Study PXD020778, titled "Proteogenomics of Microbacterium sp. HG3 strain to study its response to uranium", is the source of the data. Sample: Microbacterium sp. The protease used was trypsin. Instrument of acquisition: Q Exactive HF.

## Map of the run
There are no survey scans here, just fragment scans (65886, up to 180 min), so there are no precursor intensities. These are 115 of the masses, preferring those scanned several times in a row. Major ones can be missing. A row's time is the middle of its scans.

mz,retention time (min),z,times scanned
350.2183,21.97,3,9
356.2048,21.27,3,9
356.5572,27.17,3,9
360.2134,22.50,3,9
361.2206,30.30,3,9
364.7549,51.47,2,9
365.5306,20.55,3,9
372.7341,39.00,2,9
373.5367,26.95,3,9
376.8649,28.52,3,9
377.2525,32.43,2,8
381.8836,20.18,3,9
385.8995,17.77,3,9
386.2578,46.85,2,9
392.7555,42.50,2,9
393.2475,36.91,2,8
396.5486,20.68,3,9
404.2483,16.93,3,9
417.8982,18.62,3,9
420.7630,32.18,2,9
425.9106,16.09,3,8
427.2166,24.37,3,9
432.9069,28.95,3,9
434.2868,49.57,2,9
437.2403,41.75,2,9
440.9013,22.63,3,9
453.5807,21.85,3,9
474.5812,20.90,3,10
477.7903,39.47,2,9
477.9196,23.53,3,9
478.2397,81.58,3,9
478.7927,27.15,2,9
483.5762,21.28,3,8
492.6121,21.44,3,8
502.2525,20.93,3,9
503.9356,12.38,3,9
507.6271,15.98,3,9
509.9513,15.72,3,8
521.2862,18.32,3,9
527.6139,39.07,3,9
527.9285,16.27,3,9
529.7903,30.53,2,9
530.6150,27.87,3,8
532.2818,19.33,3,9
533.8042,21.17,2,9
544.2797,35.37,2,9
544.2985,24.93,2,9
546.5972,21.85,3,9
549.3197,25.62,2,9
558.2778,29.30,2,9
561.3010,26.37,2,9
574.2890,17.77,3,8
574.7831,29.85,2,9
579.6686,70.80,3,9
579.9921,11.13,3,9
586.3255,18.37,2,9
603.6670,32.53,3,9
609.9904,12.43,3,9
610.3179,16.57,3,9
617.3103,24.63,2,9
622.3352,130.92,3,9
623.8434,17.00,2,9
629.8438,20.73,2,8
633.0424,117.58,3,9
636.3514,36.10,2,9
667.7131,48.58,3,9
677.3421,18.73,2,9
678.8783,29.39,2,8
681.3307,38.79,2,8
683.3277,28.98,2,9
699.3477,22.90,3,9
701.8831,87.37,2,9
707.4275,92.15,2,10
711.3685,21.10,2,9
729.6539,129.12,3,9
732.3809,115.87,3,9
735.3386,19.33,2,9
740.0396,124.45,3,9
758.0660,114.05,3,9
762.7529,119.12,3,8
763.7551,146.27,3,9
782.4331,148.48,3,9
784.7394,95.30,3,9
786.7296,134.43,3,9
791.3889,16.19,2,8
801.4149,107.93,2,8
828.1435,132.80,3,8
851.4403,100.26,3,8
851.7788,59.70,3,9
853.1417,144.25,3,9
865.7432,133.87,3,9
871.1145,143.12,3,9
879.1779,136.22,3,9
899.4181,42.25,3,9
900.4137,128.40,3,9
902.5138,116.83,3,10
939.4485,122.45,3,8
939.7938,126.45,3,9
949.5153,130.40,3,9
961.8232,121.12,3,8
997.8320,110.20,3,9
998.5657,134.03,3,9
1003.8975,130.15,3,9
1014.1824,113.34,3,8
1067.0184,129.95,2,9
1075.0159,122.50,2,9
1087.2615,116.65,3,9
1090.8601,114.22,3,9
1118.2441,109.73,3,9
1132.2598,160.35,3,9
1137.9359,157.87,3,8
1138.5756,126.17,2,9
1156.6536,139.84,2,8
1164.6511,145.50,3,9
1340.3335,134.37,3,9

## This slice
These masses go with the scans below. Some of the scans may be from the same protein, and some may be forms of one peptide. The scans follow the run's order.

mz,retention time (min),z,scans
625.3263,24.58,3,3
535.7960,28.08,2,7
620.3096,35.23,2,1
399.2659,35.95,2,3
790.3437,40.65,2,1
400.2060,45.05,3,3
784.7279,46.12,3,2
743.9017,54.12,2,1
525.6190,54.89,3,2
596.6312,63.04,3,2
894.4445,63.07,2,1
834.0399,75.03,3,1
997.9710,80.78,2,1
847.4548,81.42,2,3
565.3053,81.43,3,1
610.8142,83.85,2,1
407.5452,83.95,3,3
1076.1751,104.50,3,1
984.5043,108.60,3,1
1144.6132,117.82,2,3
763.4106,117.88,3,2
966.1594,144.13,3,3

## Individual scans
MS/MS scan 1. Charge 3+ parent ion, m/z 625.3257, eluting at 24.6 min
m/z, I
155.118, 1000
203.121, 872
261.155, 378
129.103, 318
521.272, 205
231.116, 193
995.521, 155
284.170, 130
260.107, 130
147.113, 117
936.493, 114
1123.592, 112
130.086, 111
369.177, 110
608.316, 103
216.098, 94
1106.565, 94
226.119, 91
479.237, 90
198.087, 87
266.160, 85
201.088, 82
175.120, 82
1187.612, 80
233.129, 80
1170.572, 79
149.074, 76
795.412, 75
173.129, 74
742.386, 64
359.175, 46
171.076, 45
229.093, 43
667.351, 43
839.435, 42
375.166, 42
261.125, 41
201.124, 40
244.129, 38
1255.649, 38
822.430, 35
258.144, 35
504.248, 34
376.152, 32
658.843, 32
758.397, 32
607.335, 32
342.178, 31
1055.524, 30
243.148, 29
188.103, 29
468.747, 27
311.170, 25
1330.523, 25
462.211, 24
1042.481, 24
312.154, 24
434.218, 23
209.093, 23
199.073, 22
Leading candidate: VMQSLGAPRPTTNPYNK
Chance of being right: 0.90
Source protein: Glycosyltransferase 2-like domain-containing protein (MLI01_16540, A0A4Y4B7K1, Microbacterium maritypicum)
Marked peaks: 147.11 y1 | 261.16 y2 | 521.27 y4 | 1187.61 y10 | 758.40 y14++ | 822.43 y15++ | 231.12 b2 | 359.18 b3 | 129.10 y1-H2O | 130.09 y1-NH3 | 244.13 y2-NH3 | 504.25 y4-NH3 | 203.12 a2 | 226.12 internal GAP | 258.14 internal SLG | 375.17 internal NPY | 667.35 internal PRPTTN

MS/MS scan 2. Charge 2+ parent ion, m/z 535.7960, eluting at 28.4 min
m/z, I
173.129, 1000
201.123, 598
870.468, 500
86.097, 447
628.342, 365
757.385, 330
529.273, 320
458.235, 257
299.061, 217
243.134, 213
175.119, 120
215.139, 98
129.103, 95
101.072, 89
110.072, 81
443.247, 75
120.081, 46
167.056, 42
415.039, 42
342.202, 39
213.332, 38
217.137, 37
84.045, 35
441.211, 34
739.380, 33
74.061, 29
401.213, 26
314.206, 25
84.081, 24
Leading candidate: TVIEVAGPER
Chance of being right: 0.99
Source protein: Folate-binding protein (NMQ05_13730, A0ACD4B3J0, Microbacterium maritypicum)
Marked peaks: 175.12 y1 | 401.21 y3 | 458.24 y4 | 529.27 y5 | 628.34 y6 | 757.39 y7 | 870.47 y8 | 201.12 b2 | 314.21 b3 | 443.25 b4 | 441.21 y4-NH3 | 739.38 y7-H2O | 74.06 a1 | 173.13 a2 | 215.14 internal IE-CO | 243.13 internal IE | 342.20 internal VIE | 84.05 imm. E-H2O | 86.10 imm. L/I

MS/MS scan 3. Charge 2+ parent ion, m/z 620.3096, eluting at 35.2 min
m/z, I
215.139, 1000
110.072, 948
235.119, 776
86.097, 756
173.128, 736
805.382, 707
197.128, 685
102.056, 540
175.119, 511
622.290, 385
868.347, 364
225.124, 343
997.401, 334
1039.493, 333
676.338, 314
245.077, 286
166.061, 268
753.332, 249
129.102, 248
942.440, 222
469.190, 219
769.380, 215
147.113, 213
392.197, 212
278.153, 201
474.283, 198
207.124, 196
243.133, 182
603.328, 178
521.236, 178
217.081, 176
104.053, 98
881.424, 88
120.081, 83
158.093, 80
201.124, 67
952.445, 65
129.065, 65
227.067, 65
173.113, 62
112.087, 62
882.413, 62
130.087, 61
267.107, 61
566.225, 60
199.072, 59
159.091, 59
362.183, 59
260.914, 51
Leading candidate: SLPHESDWIR
Chance of being right: 0.99
Source protein: Folate-binding protein (NMQ05_13730, A0ACD4B3J0, Microbacterium maritypicum)
Marked peaks: 175.12 y1 | 474.28 y3 | 676.34 y5 | 805.38 y6 | 942.44 y7 | 1039.49 y8 | 201.12 b2 | 158.09 y1-NH3 | 173.13 a2 | 86.10 imm. L/I | 102.06 imm. E | 110.07 imm. H | 112.09 imm. R-NH3 | 159.09 imm. W

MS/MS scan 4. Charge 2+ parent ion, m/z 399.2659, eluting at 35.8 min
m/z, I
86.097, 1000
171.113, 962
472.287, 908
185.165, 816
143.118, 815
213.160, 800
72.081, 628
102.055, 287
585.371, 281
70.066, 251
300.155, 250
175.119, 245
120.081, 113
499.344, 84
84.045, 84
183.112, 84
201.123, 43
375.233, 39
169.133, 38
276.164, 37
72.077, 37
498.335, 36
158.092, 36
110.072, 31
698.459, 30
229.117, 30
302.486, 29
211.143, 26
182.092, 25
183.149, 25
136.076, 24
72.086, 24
Leading candidate: VLLPVTR
Chance of being right: 0.99
Source protein: 5-formyltetrahydrofolate cyclo-ligase (NMQ05_13395, A0ACD4B3L1, Microbacterium maritypicum)
Marked peaks: 175.12 y1 | 276.16 y2 | 375.23 y3 | 472.29 y4 | 585.37 y5 | 698.46 y6 | 213.16 b2 | 158.09 y1-NH3 | 185.17 a2 | 183.11 internal VT-H2O | 183.15 internal LP-CO | 201.12 internal VT | 211.14 internal LP | 70.07 imm. P | 72.08 imm. V | 86.10 imm. L/I

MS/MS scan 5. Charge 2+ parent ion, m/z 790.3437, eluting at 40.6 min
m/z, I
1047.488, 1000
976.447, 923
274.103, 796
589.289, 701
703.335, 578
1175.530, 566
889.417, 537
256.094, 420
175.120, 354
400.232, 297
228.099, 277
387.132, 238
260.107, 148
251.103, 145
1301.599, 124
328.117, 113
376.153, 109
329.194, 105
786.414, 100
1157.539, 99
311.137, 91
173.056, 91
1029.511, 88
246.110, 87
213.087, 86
Leading candidate: DGTMQASWNPSTER
Chance of being right: 0.99
Marked peaks: 175.12 y1 | 589.29 y5 | 703.34 y6 | 889.42 y7 | 976.45 y8 | 1047.49 y9 | 1175.53 y10 | 173.06 b2 | 274.10 b3 | 1157.54 y10-H2O | 256.09 b3-H2O | 387.13 b4-H2O | 246.11 a3 | 260.11 internal MQ

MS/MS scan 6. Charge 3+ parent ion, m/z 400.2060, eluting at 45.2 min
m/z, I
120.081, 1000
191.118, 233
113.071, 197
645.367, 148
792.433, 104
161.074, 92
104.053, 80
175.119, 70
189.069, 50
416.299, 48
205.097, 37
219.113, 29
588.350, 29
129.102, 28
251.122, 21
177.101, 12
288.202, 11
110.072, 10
Leading candidate: AFGMFGGDKLR
Chance of being right: 0.99
Marked peaks: 175.12 y1 | 288.20 y2 | 416.30 y3 | 588.35 y5 | 645.37 y6 | 792.43 y7 | 219.11 b2 | 191.12 a2 | 161.07 internal GM-CO | 177.10 internal FG-CO | 189.07 internal GM | 205.10 internal FG | 104.05 imm. M | 120.08 imm. F

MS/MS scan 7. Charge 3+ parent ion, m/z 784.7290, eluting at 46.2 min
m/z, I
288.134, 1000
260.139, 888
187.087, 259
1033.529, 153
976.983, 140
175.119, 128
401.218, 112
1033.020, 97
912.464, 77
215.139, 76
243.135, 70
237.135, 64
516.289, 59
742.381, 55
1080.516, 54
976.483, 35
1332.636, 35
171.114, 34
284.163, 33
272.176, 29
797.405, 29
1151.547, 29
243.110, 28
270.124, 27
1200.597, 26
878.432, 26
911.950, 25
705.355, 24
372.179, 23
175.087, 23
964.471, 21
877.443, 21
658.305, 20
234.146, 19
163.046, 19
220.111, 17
Leading candidate: TWLEETLAGHTNRTPEQVNR
Chance of being right: 0.90
Marked peaks: 175.12 y1 | 516.29 y4 | 742.38 y6 | 976.48 y17++ | 1033.02 y18++ | 288.13 b2 | 401.22 b3 | 270.12 b2-H2O | 260.14 a2 | 215.14 internal TL | 243.14 internal LE | 372.18 internal LEE | 1033.53 y18++ isotope

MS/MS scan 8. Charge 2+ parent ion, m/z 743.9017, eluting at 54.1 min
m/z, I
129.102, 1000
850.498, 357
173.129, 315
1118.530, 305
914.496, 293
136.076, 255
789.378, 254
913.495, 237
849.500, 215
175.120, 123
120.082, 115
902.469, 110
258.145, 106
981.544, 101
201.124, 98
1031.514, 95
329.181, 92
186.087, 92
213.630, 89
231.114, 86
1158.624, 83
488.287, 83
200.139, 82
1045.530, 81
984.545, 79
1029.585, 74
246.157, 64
Leading candidate: TVGAIMPVNM(ox)PLAR with an M+1 precursor
Chance of being right: 0.90
Marked peaks: 175.12 y1 | 246.16 y2 | 913.50 y8 | 201.12 b2 | 258.15 b3 | 329.18 b4 | 849.50 y8-CH4SO | 173.13 a2 | 850.50 y8-CH4SO isotope | 914.50 y8 isotope

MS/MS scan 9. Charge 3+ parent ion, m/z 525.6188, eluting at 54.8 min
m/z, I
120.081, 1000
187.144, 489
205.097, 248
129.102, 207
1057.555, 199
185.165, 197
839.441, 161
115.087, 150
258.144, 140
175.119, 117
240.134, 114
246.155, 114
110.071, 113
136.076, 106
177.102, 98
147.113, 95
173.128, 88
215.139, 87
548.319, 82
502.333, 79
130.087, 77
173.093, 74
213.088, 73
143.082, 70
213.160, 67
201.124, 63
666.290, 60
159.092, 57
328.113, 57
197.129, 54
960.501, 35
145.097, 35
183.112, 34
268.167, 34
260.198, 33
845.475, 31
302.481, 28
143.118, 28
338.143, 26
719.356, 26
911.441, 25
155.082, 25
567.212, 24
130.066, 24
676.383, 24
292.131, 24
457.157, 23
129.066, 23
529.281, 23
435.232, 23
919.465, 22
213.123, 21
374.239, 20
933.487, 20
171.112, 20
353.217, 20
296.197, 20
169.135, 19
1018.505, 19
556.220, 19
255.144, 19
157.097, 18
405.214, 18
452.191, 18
Leading candidate: FGVTIPDDEVKNLK
Chance of being right: 0.99
Source protein: Acyl carrier protein (NMQ05_08230, A0ACD4BAD9, Microbacterium maritypicum)
Marked peaks: 147.11 y1 | 260.20 y2 | 374.24 y3 | 502.33 y4 | 845.48 y7 | 960.50 y8 | 1057.56 y9 | 529.28 y9++ | 205.10 b2 | 405.21 b4 | 129.10 y1-H2O | 130.09 y1-NH3 | 177.10 a2 | 240.13 internal GVT-H2O | 258.14 internal GVT | 328.11 internal PDD | 457.16 internal PDDE | 120.08 imm. F

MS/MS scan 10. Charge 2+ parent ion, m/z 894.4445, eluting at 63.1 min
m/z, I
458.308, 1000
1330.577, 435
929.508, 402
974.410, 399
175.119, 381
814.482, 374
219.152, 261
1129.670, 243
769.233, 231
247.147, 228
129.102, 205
Leading candidate: TEDRELDDQLDLLGR
Chance of being right: 0.90
Marked peaks: 175.12 y1 | 458.31 y4 | 814.48 y7 | 929.51 y8 | 974.41 b8 | 1330.58 b11

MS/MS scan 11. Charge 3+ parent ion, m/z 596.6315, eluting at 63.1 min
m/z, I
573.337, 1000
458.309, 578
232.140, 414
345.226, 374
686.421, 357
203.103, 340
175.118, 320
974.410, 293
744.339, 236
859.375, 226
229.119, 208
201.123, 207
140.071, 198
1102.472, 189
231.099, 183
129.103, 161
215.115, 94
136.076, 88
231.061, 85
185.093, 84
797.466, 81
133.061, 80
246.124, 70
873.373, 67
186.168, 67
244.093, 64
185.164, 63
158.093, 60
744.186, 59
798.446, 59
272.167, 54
The same neutral mass as scan 10, in a different charge state and at about the same time. Recurring here: scan 10's b8, y1 and y4.
Leading candidate: TEDRELDDQLDLLGR
Chance of being right: 0.99
Marked peaks: 175.12 y1 | 232.14 y2 | 345.23 y3 | 458.31 y4 | 573.34 y5 | 686.42 y6 | 231.10 b2 | 859.38 b7 | 974.41 b8 | 1102.47 b9 | 158.09 y1-NH3 | 215.12 y2-NH3 | 797.47 y7-NH3 | 203.10 a2 | 201.12 internal LD-CO | 229.12 internal LD | 231.06 internal DD | 244.09 internal DQ

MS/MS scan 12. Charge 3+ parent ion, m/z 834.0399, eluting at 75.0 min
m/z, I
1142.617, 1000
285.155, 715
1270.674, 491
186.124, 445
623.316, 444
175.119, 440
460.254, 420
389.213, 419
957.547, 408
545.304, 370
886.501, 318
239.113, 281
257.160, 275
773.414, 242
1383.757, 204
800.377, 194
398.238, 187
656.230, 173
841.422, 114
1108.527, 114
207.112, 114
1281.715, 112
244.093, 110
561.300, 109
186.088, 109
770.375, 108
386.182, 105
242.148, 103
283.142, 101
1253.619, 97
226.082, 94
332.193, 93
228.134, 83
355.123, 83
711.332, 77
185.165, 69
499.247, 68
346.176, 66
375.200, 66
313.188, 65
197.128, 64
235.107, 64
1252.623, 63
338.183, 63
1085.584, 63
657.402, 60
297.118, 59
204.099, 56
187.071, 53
Leading candidate: ENEDWWAPSKDATEAFYAGKGQ
Chance of being right: 0.90
Marked peaks: 204.10 y2 | 332.19 y3 | 389.21 y4 | 460.25 y5 | 623.32 y6 | 770.38 y7 | 841.42 y8 | 244.09 b2 | 186.09 y2-H2O | 187.07 y2-NH3 | 226.08 b2-H2O | 355.12 b3-H2O | 656.23 b5-H2O | 257.16 internal AGK | 313.19 internal PSK

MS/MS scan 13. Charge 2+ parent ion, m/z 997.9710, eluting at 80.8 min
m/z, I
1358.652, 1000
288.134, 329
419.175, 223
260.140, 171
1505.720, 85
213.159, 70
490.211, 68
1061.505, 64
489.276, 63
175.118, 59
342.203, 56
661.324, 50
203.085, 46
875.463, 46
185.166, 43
Leading candidate: TWMAFPAEGETLGDTAAAR
Chance of being right: 0.90
Lower-ranked matches: TWMAFPAEGETLGATDAAR (confidence 0.05)
More than one sequence is compatible with the scan.
Marked peaks for the first candidate: 175.12 y1 | 489.28 y5 | 661.32 y7 | 875.46 y9 | 1358.65 y14 | 1505.72 y15 | 288.13 b2 | 419.18 b3 | 490.21 b4 | 260.14 a2 | 203.09 internal MA

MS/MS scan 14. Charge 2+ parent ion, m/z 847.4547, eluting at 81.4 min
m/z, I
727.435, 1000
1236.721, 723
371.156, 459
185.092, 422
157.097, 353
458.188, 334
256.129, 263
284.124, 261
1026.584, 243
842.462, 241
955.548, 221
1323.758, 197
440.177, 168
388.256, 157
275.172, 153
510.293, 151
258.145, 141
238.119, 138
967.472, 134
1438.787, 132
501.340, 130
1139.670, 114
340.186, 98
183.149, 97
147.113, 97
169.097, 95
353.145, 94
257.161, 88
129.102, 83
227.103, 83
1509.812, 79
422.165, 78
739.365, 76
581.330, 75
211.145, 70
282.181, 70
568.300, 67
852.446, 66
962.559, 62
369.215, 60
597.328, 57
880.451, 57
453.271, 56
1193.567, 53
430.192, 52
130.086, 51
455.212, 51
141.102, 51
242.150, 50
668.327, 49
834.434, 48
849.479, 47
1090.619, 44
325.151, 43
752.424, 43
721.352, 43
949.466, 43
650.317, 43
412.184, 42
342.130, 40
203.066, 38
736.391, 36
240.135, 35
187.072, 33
Leading candidate: SPADSPLALDPELLQK
Chance of being right: 0.99
Marked peaks: 147.11 y1 | 275.17 y2 | 388.26 y3 | 501.34 y4 | 727.44 y6 | 842.46 y7 | 955.55 y8 | 1026.58 y9 | 1139.67 y10 | 1236.72 y11 | 1323.76 y12 | 1438.79 y13 | 1509.81 y14 | 185.09 b2 | 256.13 b3 | 371.16 b4 | 458.19 b5 | 668.33 b7 | 739.37 b8 | 852.45 b9 | 967.47 b10 | 1193.57 b12 | 129.10 y1-H2O | 130.09 y1-NH3 | 257.16 y2-H2O | 258.15 y2-NH3 | 238.12 b3-H2O | 353.15 b4-H2O | 440.18 b5-H2O | 650.32 b7-H2O | 721.35 b8-H2O | 834.43 b9-H2O | 949.47 b10-H2O | 157.10 a2 | 430.19 a5 | 141.10 internal PA-CO | 169.10 internal PA | 183.15 internal PL-CO | 187.07 internal AD | 203.07 internal DS | 211.15 internal PL | 227.10 internal PE | 242.15 internal LQ | 282.18 internal PLA | 284.12 internal PAD | 340.19 internal PEL | 342.13 internal DPE | 369.22 internal SPLA | 453.27 internal PELL | 455.21 internal LDPE | 510.29 internal PLALD | 581.33 internal PELLQ

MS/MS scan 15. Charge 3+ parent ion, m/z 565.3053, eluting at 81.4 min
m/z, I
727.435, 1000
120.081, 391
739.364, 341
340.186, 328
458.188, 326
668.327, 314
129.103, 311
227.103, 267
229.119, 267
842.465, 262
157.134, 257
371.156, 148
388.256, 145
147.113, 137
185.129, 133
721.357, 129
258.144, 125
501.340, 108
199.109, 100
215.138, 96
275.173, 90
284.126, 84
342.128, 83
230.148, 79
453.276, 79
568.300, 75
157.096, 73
The same neutral mass as scan 14, at another charge and at about the same time. Recurring here: that scan's b7, b8, y1, y2, y3, y4, y6 and y7.
Leading candidate: SPADSPLALDPELLQK
Chance of being right: 0.99
Marked peaks: 147.11 y1 | 275.17 y2 | 388.26 y3 | 501.34 y4 | 727.44 y6 | 842.47 y7 | 371.16 b4 | 458.19 b5 | 668.33 b7 | 739.36 b8 | 129.10 y1-H2O | 258.14 y2-NH3 | 721.36 b8-H2O | 157.10 a2 | 157.13 internal LA-CO | 185.13 internal LA | 199.11 internal PE-CO | 227.10 internal PE | 229.12 internal LD | 284.13 internal PAD | 340.19 internal PEL | 342.13 internal DPE

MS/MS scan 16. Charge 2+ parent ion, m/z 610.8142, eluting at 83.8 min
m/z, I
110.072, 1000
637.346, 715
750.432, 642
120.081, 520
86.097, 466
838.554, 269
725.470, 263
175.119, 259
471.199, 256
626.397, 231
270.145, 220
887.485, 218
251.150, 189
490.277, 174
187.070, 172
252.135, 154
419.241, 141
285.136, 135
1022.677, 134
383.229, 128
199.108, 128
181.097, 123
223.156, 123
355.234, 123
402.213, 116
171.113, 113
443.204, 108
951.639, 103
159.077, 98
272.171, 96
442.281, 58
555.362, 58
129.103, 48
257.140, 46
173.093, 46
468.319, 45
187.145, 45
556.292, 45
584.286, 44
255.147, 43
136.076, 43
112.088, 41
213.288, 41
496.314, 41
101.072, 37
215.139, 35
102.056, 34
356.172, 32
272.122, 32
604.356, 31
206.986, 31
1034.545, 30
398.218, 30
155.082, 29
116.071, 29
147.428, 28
Leading candidate: DAFHLFAPFR
Chance of being right: 0.98
Marked peaks: 175.12 y1 | 419.24 y3 | 490.28 y4 | 637.35 y5 | 750.43 y6 | 887.49 y7 | 1034.55 y8 | 187.07 b2 | 471.20 b4 | 584.29 b5 | 402.21 y3-NH3 | 159.08 a2 | 443.20 a4 | 556.29 a5 | 223.16 internal HL-CO | 251.15 internal HL | 257.14 internal FH-CO | 285.14 internal FH | 356.17 internal AFH | 398.22 internal FHL | 86.10 imm. L/I | 110.07 imm. H | 112.09 imm. R-NH3 | 120.08 imm. F

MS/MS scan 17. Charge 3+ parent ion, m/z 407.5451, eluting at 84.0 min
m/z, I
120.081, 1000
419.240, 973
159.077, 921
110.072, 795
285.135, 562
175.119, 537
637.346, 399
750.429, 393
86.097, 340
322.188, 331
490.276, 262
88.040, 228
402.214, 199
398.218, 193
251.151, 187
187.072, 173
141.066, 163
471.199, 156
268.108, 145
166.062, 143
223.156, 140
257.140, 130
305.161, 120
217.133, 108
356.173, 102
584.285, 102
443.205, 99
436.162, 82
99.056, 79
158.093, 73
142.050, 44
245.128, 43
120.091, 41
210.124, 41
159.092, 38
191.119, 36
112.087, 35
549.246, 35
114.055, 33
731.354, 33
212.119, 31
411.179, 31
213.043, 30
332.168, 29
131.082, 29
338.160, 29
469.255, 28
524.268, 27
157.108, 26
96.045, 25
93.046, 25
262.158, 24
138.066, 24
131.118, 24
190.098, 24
The same neutral mass as scan 16, in a different charge state and at about the same time. Shared peaks include that scan's b2, b4, b5, y1, y3, y4, y5 and y6.
Leading candidate: DAFHLFAPFR
Chance of being right: 0.99
Marked peaks: 175.12 y1 | 322.19 y2 | 419.24 y3 | 210.12 y3++ | 490.28 y4 | 637.35 y5 | 750.43 y6 | 187.07 b2 | 471.20 b4 | 584.29 b5 | 731.35 b6 | 157.11 y1-H2O | 158.09 y1-NH3 | 305.16 y2-NH3 | 402.21 y3-NH3 | 88.04 a1 | 159.08 a2 | 443.21 a4 | 217.13 internal PF-CO | 223.16 internal HL-CO | 245.13 internal PF | 251.15 internal HL | 257.14 internal FH-CO | 285.14 internal FH | 356.17 internal AFH | 398.22 internal FHL | 469.26 internal AFHL | 86.10 imm. L/I | 110.07 imm. H | 112.09 imm. R-NH3 | 120.08 imm. F

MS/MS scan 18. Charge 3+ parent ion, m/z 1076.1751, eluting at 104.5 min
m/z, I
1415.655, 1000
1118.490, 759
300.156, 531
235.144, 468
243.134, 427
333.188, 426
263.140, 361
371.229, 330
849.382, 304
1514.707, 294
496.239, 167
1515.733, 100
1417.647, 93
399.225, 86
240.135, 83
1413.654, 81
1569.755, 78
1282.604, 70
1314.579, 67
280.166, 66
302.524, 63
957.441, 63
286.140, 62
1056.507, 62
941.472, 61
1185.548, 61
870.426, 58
Leading candidate: LEGVEDLDAYDIEHIVPTVPGDAWSGDGTR
Chance of being right: 0.90
Marked peaks: 333.19 y3 | 849.38 y8 | 1118.49 y11 | 1415.66 y14 | 1514.71 y15 | 243.13 b2 | 300.16 b3 | 399.23 b4 | 371.23 a4 | 286.14 internal EGV

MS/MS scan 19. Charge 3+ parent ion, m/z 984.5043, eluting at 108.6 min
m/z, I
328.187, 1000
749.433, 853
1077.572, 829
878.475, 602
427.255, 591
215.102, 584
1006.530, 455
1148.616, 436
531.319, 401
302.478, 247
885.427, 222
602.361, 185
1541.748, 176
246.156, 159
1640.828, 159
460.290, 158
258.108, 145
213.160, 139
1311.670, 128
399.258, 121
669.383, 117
Leading candidate: DVLVLELEEQNKTEYAAQEFAATLAR
Chance of being right: 0.99
Marked peaks: 246.16 y2 | 460.29 y4 | 531.32 y5 | 602.36 y6 | 749.43 y7 | 878.48 y8 | 1006.53 y9 | 1077.57 y10 | 1148.62 y11 | 1311.67 y12 | 1541.75 y14 | 215.10 b2 | 328.19 b3 | 427.26 b4 | 669.38 b6 | 1640.83 b14 | 399.26 a4 | 213.16 internal VL | 258.11 internal EQ

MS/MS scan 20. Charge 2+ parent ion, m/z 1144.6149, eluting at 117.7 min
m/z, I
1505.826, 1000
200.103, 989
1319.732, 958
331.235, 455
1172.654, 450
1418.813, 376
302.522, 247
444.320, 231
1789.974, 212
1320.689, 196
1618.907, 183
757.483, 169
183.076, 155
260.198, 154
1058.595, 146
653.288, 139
Leading candidate: AQLGEGNLSVFNSVDDVVLALK
Chance of being right: 0.99
Marked peaks: 260.20 y2 | 331.24 y3 | 444.32 y4 | 757.48 y7 | 1172.65 y11 | 1319.73 y12 | 1505.83 y14 | 1618.91 y15 | 1789.97 y17 | 200.10 b2 | 183.08 b2-NH3 | 653.29 b7-NH3

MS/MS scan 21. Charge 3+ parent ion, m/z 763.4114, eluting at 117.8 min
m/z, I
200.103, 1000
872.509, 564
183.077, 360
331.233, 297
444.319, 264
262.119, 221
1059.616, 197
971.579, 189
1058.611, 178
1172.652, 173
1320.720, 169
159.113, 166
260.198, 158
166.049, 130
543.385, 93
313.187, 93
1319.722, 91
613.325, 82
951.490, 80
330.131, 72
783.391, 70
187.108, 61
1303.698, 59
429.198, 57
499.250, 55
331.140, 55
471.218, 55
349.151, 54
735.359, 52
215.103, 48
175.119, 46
Same neutral mass as scan 20, in a different charge state and at about the same time. Recurring here: that scan's b2, y2, y3, y4, y11 and y12.
Leading candidate: AQLGEGNLSVFNSVDDVVLALK
Chance of being right: 0.99
Marked peaks: 260.20 y2 | 331.23 y3 | 444.32 y4 | 543.39 y5 | 872.51 y8 | 971.58 y9 | 1058.61 y10 | 1172.65 y11 | 1319.72 y12 | 200.10 b2 | 313.19 b3 | 499.25 b5 | 783.39 b8 | 183.08 b2-NH3 | 951.49 b10-H2O | 159.11 internal SV-CO | 187.11 internal SV | 215.10 internal VD | 262.12 internal FN | 330.13 internal VDD | 331.14 internal FNS-H2O | 349.15 internal FNS | 429.20 internal VDDV | 1059.62 y10 isotope

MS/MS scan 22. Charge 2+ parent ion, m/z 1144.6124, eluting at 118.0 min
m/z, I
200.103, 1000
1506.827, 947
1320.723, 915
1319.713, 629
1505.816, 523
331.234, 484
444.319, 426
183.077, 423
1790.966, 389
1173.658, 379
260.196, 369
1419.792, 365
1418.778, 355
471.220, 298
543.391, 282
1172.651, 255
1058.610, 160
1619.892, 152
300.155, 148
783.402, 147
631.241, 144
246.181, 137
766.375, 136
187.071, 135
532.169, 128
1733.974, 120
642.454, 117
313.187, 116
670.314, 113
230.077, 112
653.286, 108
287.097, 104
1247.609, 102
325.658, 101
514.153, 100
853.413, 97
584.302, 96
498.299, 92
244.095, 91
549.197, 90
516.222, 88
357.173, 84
Same neutral mass as scan 21, at another charge and at about the same time. Recurring here: scan 21's b8, y2, y3, y4, y5, y10, y11 and y12.
Leading candidate: AQLGEGNLSVFNSVDDVVLALK
Chance of being right: 0.99
Marked peaks: 260.20 y2 | 331.23 y3 | 444.32 y4 | 543.39 y5 | 642.45 y6 | 1058.61 y10 | 1172.65 y11 | 1319.71 y12 | 1418.78 y13 | 1505.82 y14 | 200.10 b2 | 313.19 b3 | 670.31 b7 | 783.40 b8 | 183.08 b2-NH3 | 653.29 b7-NH3 | 766.38 b8-NH3 | 853.41 b9-NH3 | 187.07 internal GE | 244.10 internal GEG | 300.16 internal LGE | 1320.72 y12 isotope | 1419.79 y13 isotope | 1506.83 y14 isotope

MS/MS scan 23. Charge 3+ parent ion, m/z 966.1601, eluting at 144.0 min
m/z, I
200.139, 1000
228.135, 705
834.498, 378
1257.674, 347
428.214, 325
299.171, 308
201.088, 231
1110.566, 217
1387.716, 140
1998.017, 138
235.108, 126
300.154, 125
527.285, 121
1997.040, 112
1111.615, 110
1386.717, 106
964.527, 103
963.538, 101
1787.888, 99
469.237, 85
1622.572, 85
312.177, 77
Leading candidate: NIAEVLEMPIEEAAEFFEPIQAIHR
Chance of being right: 0.90
Marked peaks: 312.18 y2 | 834.50 y7 | 963.54 y8 | 1257.67 y10 | 1386.72 y11 | 1997.04 y17 | 228.14 b2 | 299.17 b3 | 428.21 b4 | 527.29 b5 | 1110.57 b10 | 200.14 a2 | 201.09 internal AE | 300.15 internal AEV | 1387.72 y11 isotope

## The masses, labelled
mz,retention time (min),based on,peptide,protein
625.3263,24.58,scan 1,VMQSLGAPRPTTNPYNK,Glycosyltransferase 2-like domain-containing protein (A0A4Y4B7K1)
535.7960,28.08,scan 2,TVIEVAGPER,Folate-binding protein (A0ACD4B3J0)
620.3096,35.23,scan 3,SLPHESDWIR,Folate-binding protein (A0ACD4B3J0)
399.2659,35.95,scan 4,VLLPVTR,5-formyltetrahydrofolate cyclo-ligase (A0ACD4B3L1)
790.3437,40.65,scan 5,DGTMQASWNPSTER,-
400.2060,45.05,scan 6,AFGMFGGDKLR,-
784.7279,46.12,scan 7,TWLEETLAGHTNRTPEQVNR,-
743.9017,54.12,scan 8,TVGAIMPVNM(ox)PLAR with an M+1 precursor,-
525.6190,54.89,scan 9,FGVTIPDDEVKNLK,Acyl carrier protein (A0ACD4BAD9)
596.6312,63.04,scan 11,TEDRELDDQLDLLGR,-
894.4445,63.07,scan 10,TEDRELDDQLDLLGR,-
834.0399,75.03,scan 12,ENEDWWAPSKDATEAFYAGKGQ,-
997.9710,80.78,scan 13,TWMAFPAEGETLGDTAAAR,-
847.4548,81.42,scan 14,SPADSPLALDPELLQK,-
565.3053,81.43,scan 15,SPADSPLALDPELLQK,-
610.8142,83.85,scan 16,DAFHLFAPFR,-
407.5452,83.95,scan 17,DAFHLFAPFR,-
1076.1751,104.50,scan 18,LEGVEDLDAYDIEHIVPTVPGDAWSGDGTR,-
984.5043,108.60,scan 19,DVLVLELEEQNKTEYAAQEFAATLAR,-
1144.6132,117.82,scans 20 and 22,AQLGEGNLSVFNSVDDVVLALK,-
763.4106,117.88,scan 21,AQLGEGNLSVFNSVDDVVLALK,-
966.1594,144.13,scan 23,NIAEVLEMPIEEAAEFFEPIQAIHR,-

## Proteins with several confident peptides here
- Scans 2 and 3: 2 peptides of Folate-binding protein (NMQ05_13730, A0ACD4B3J0, Microbacterium maritypicum). These scans cover residues 43-52 and 234-243 of its 376 residues.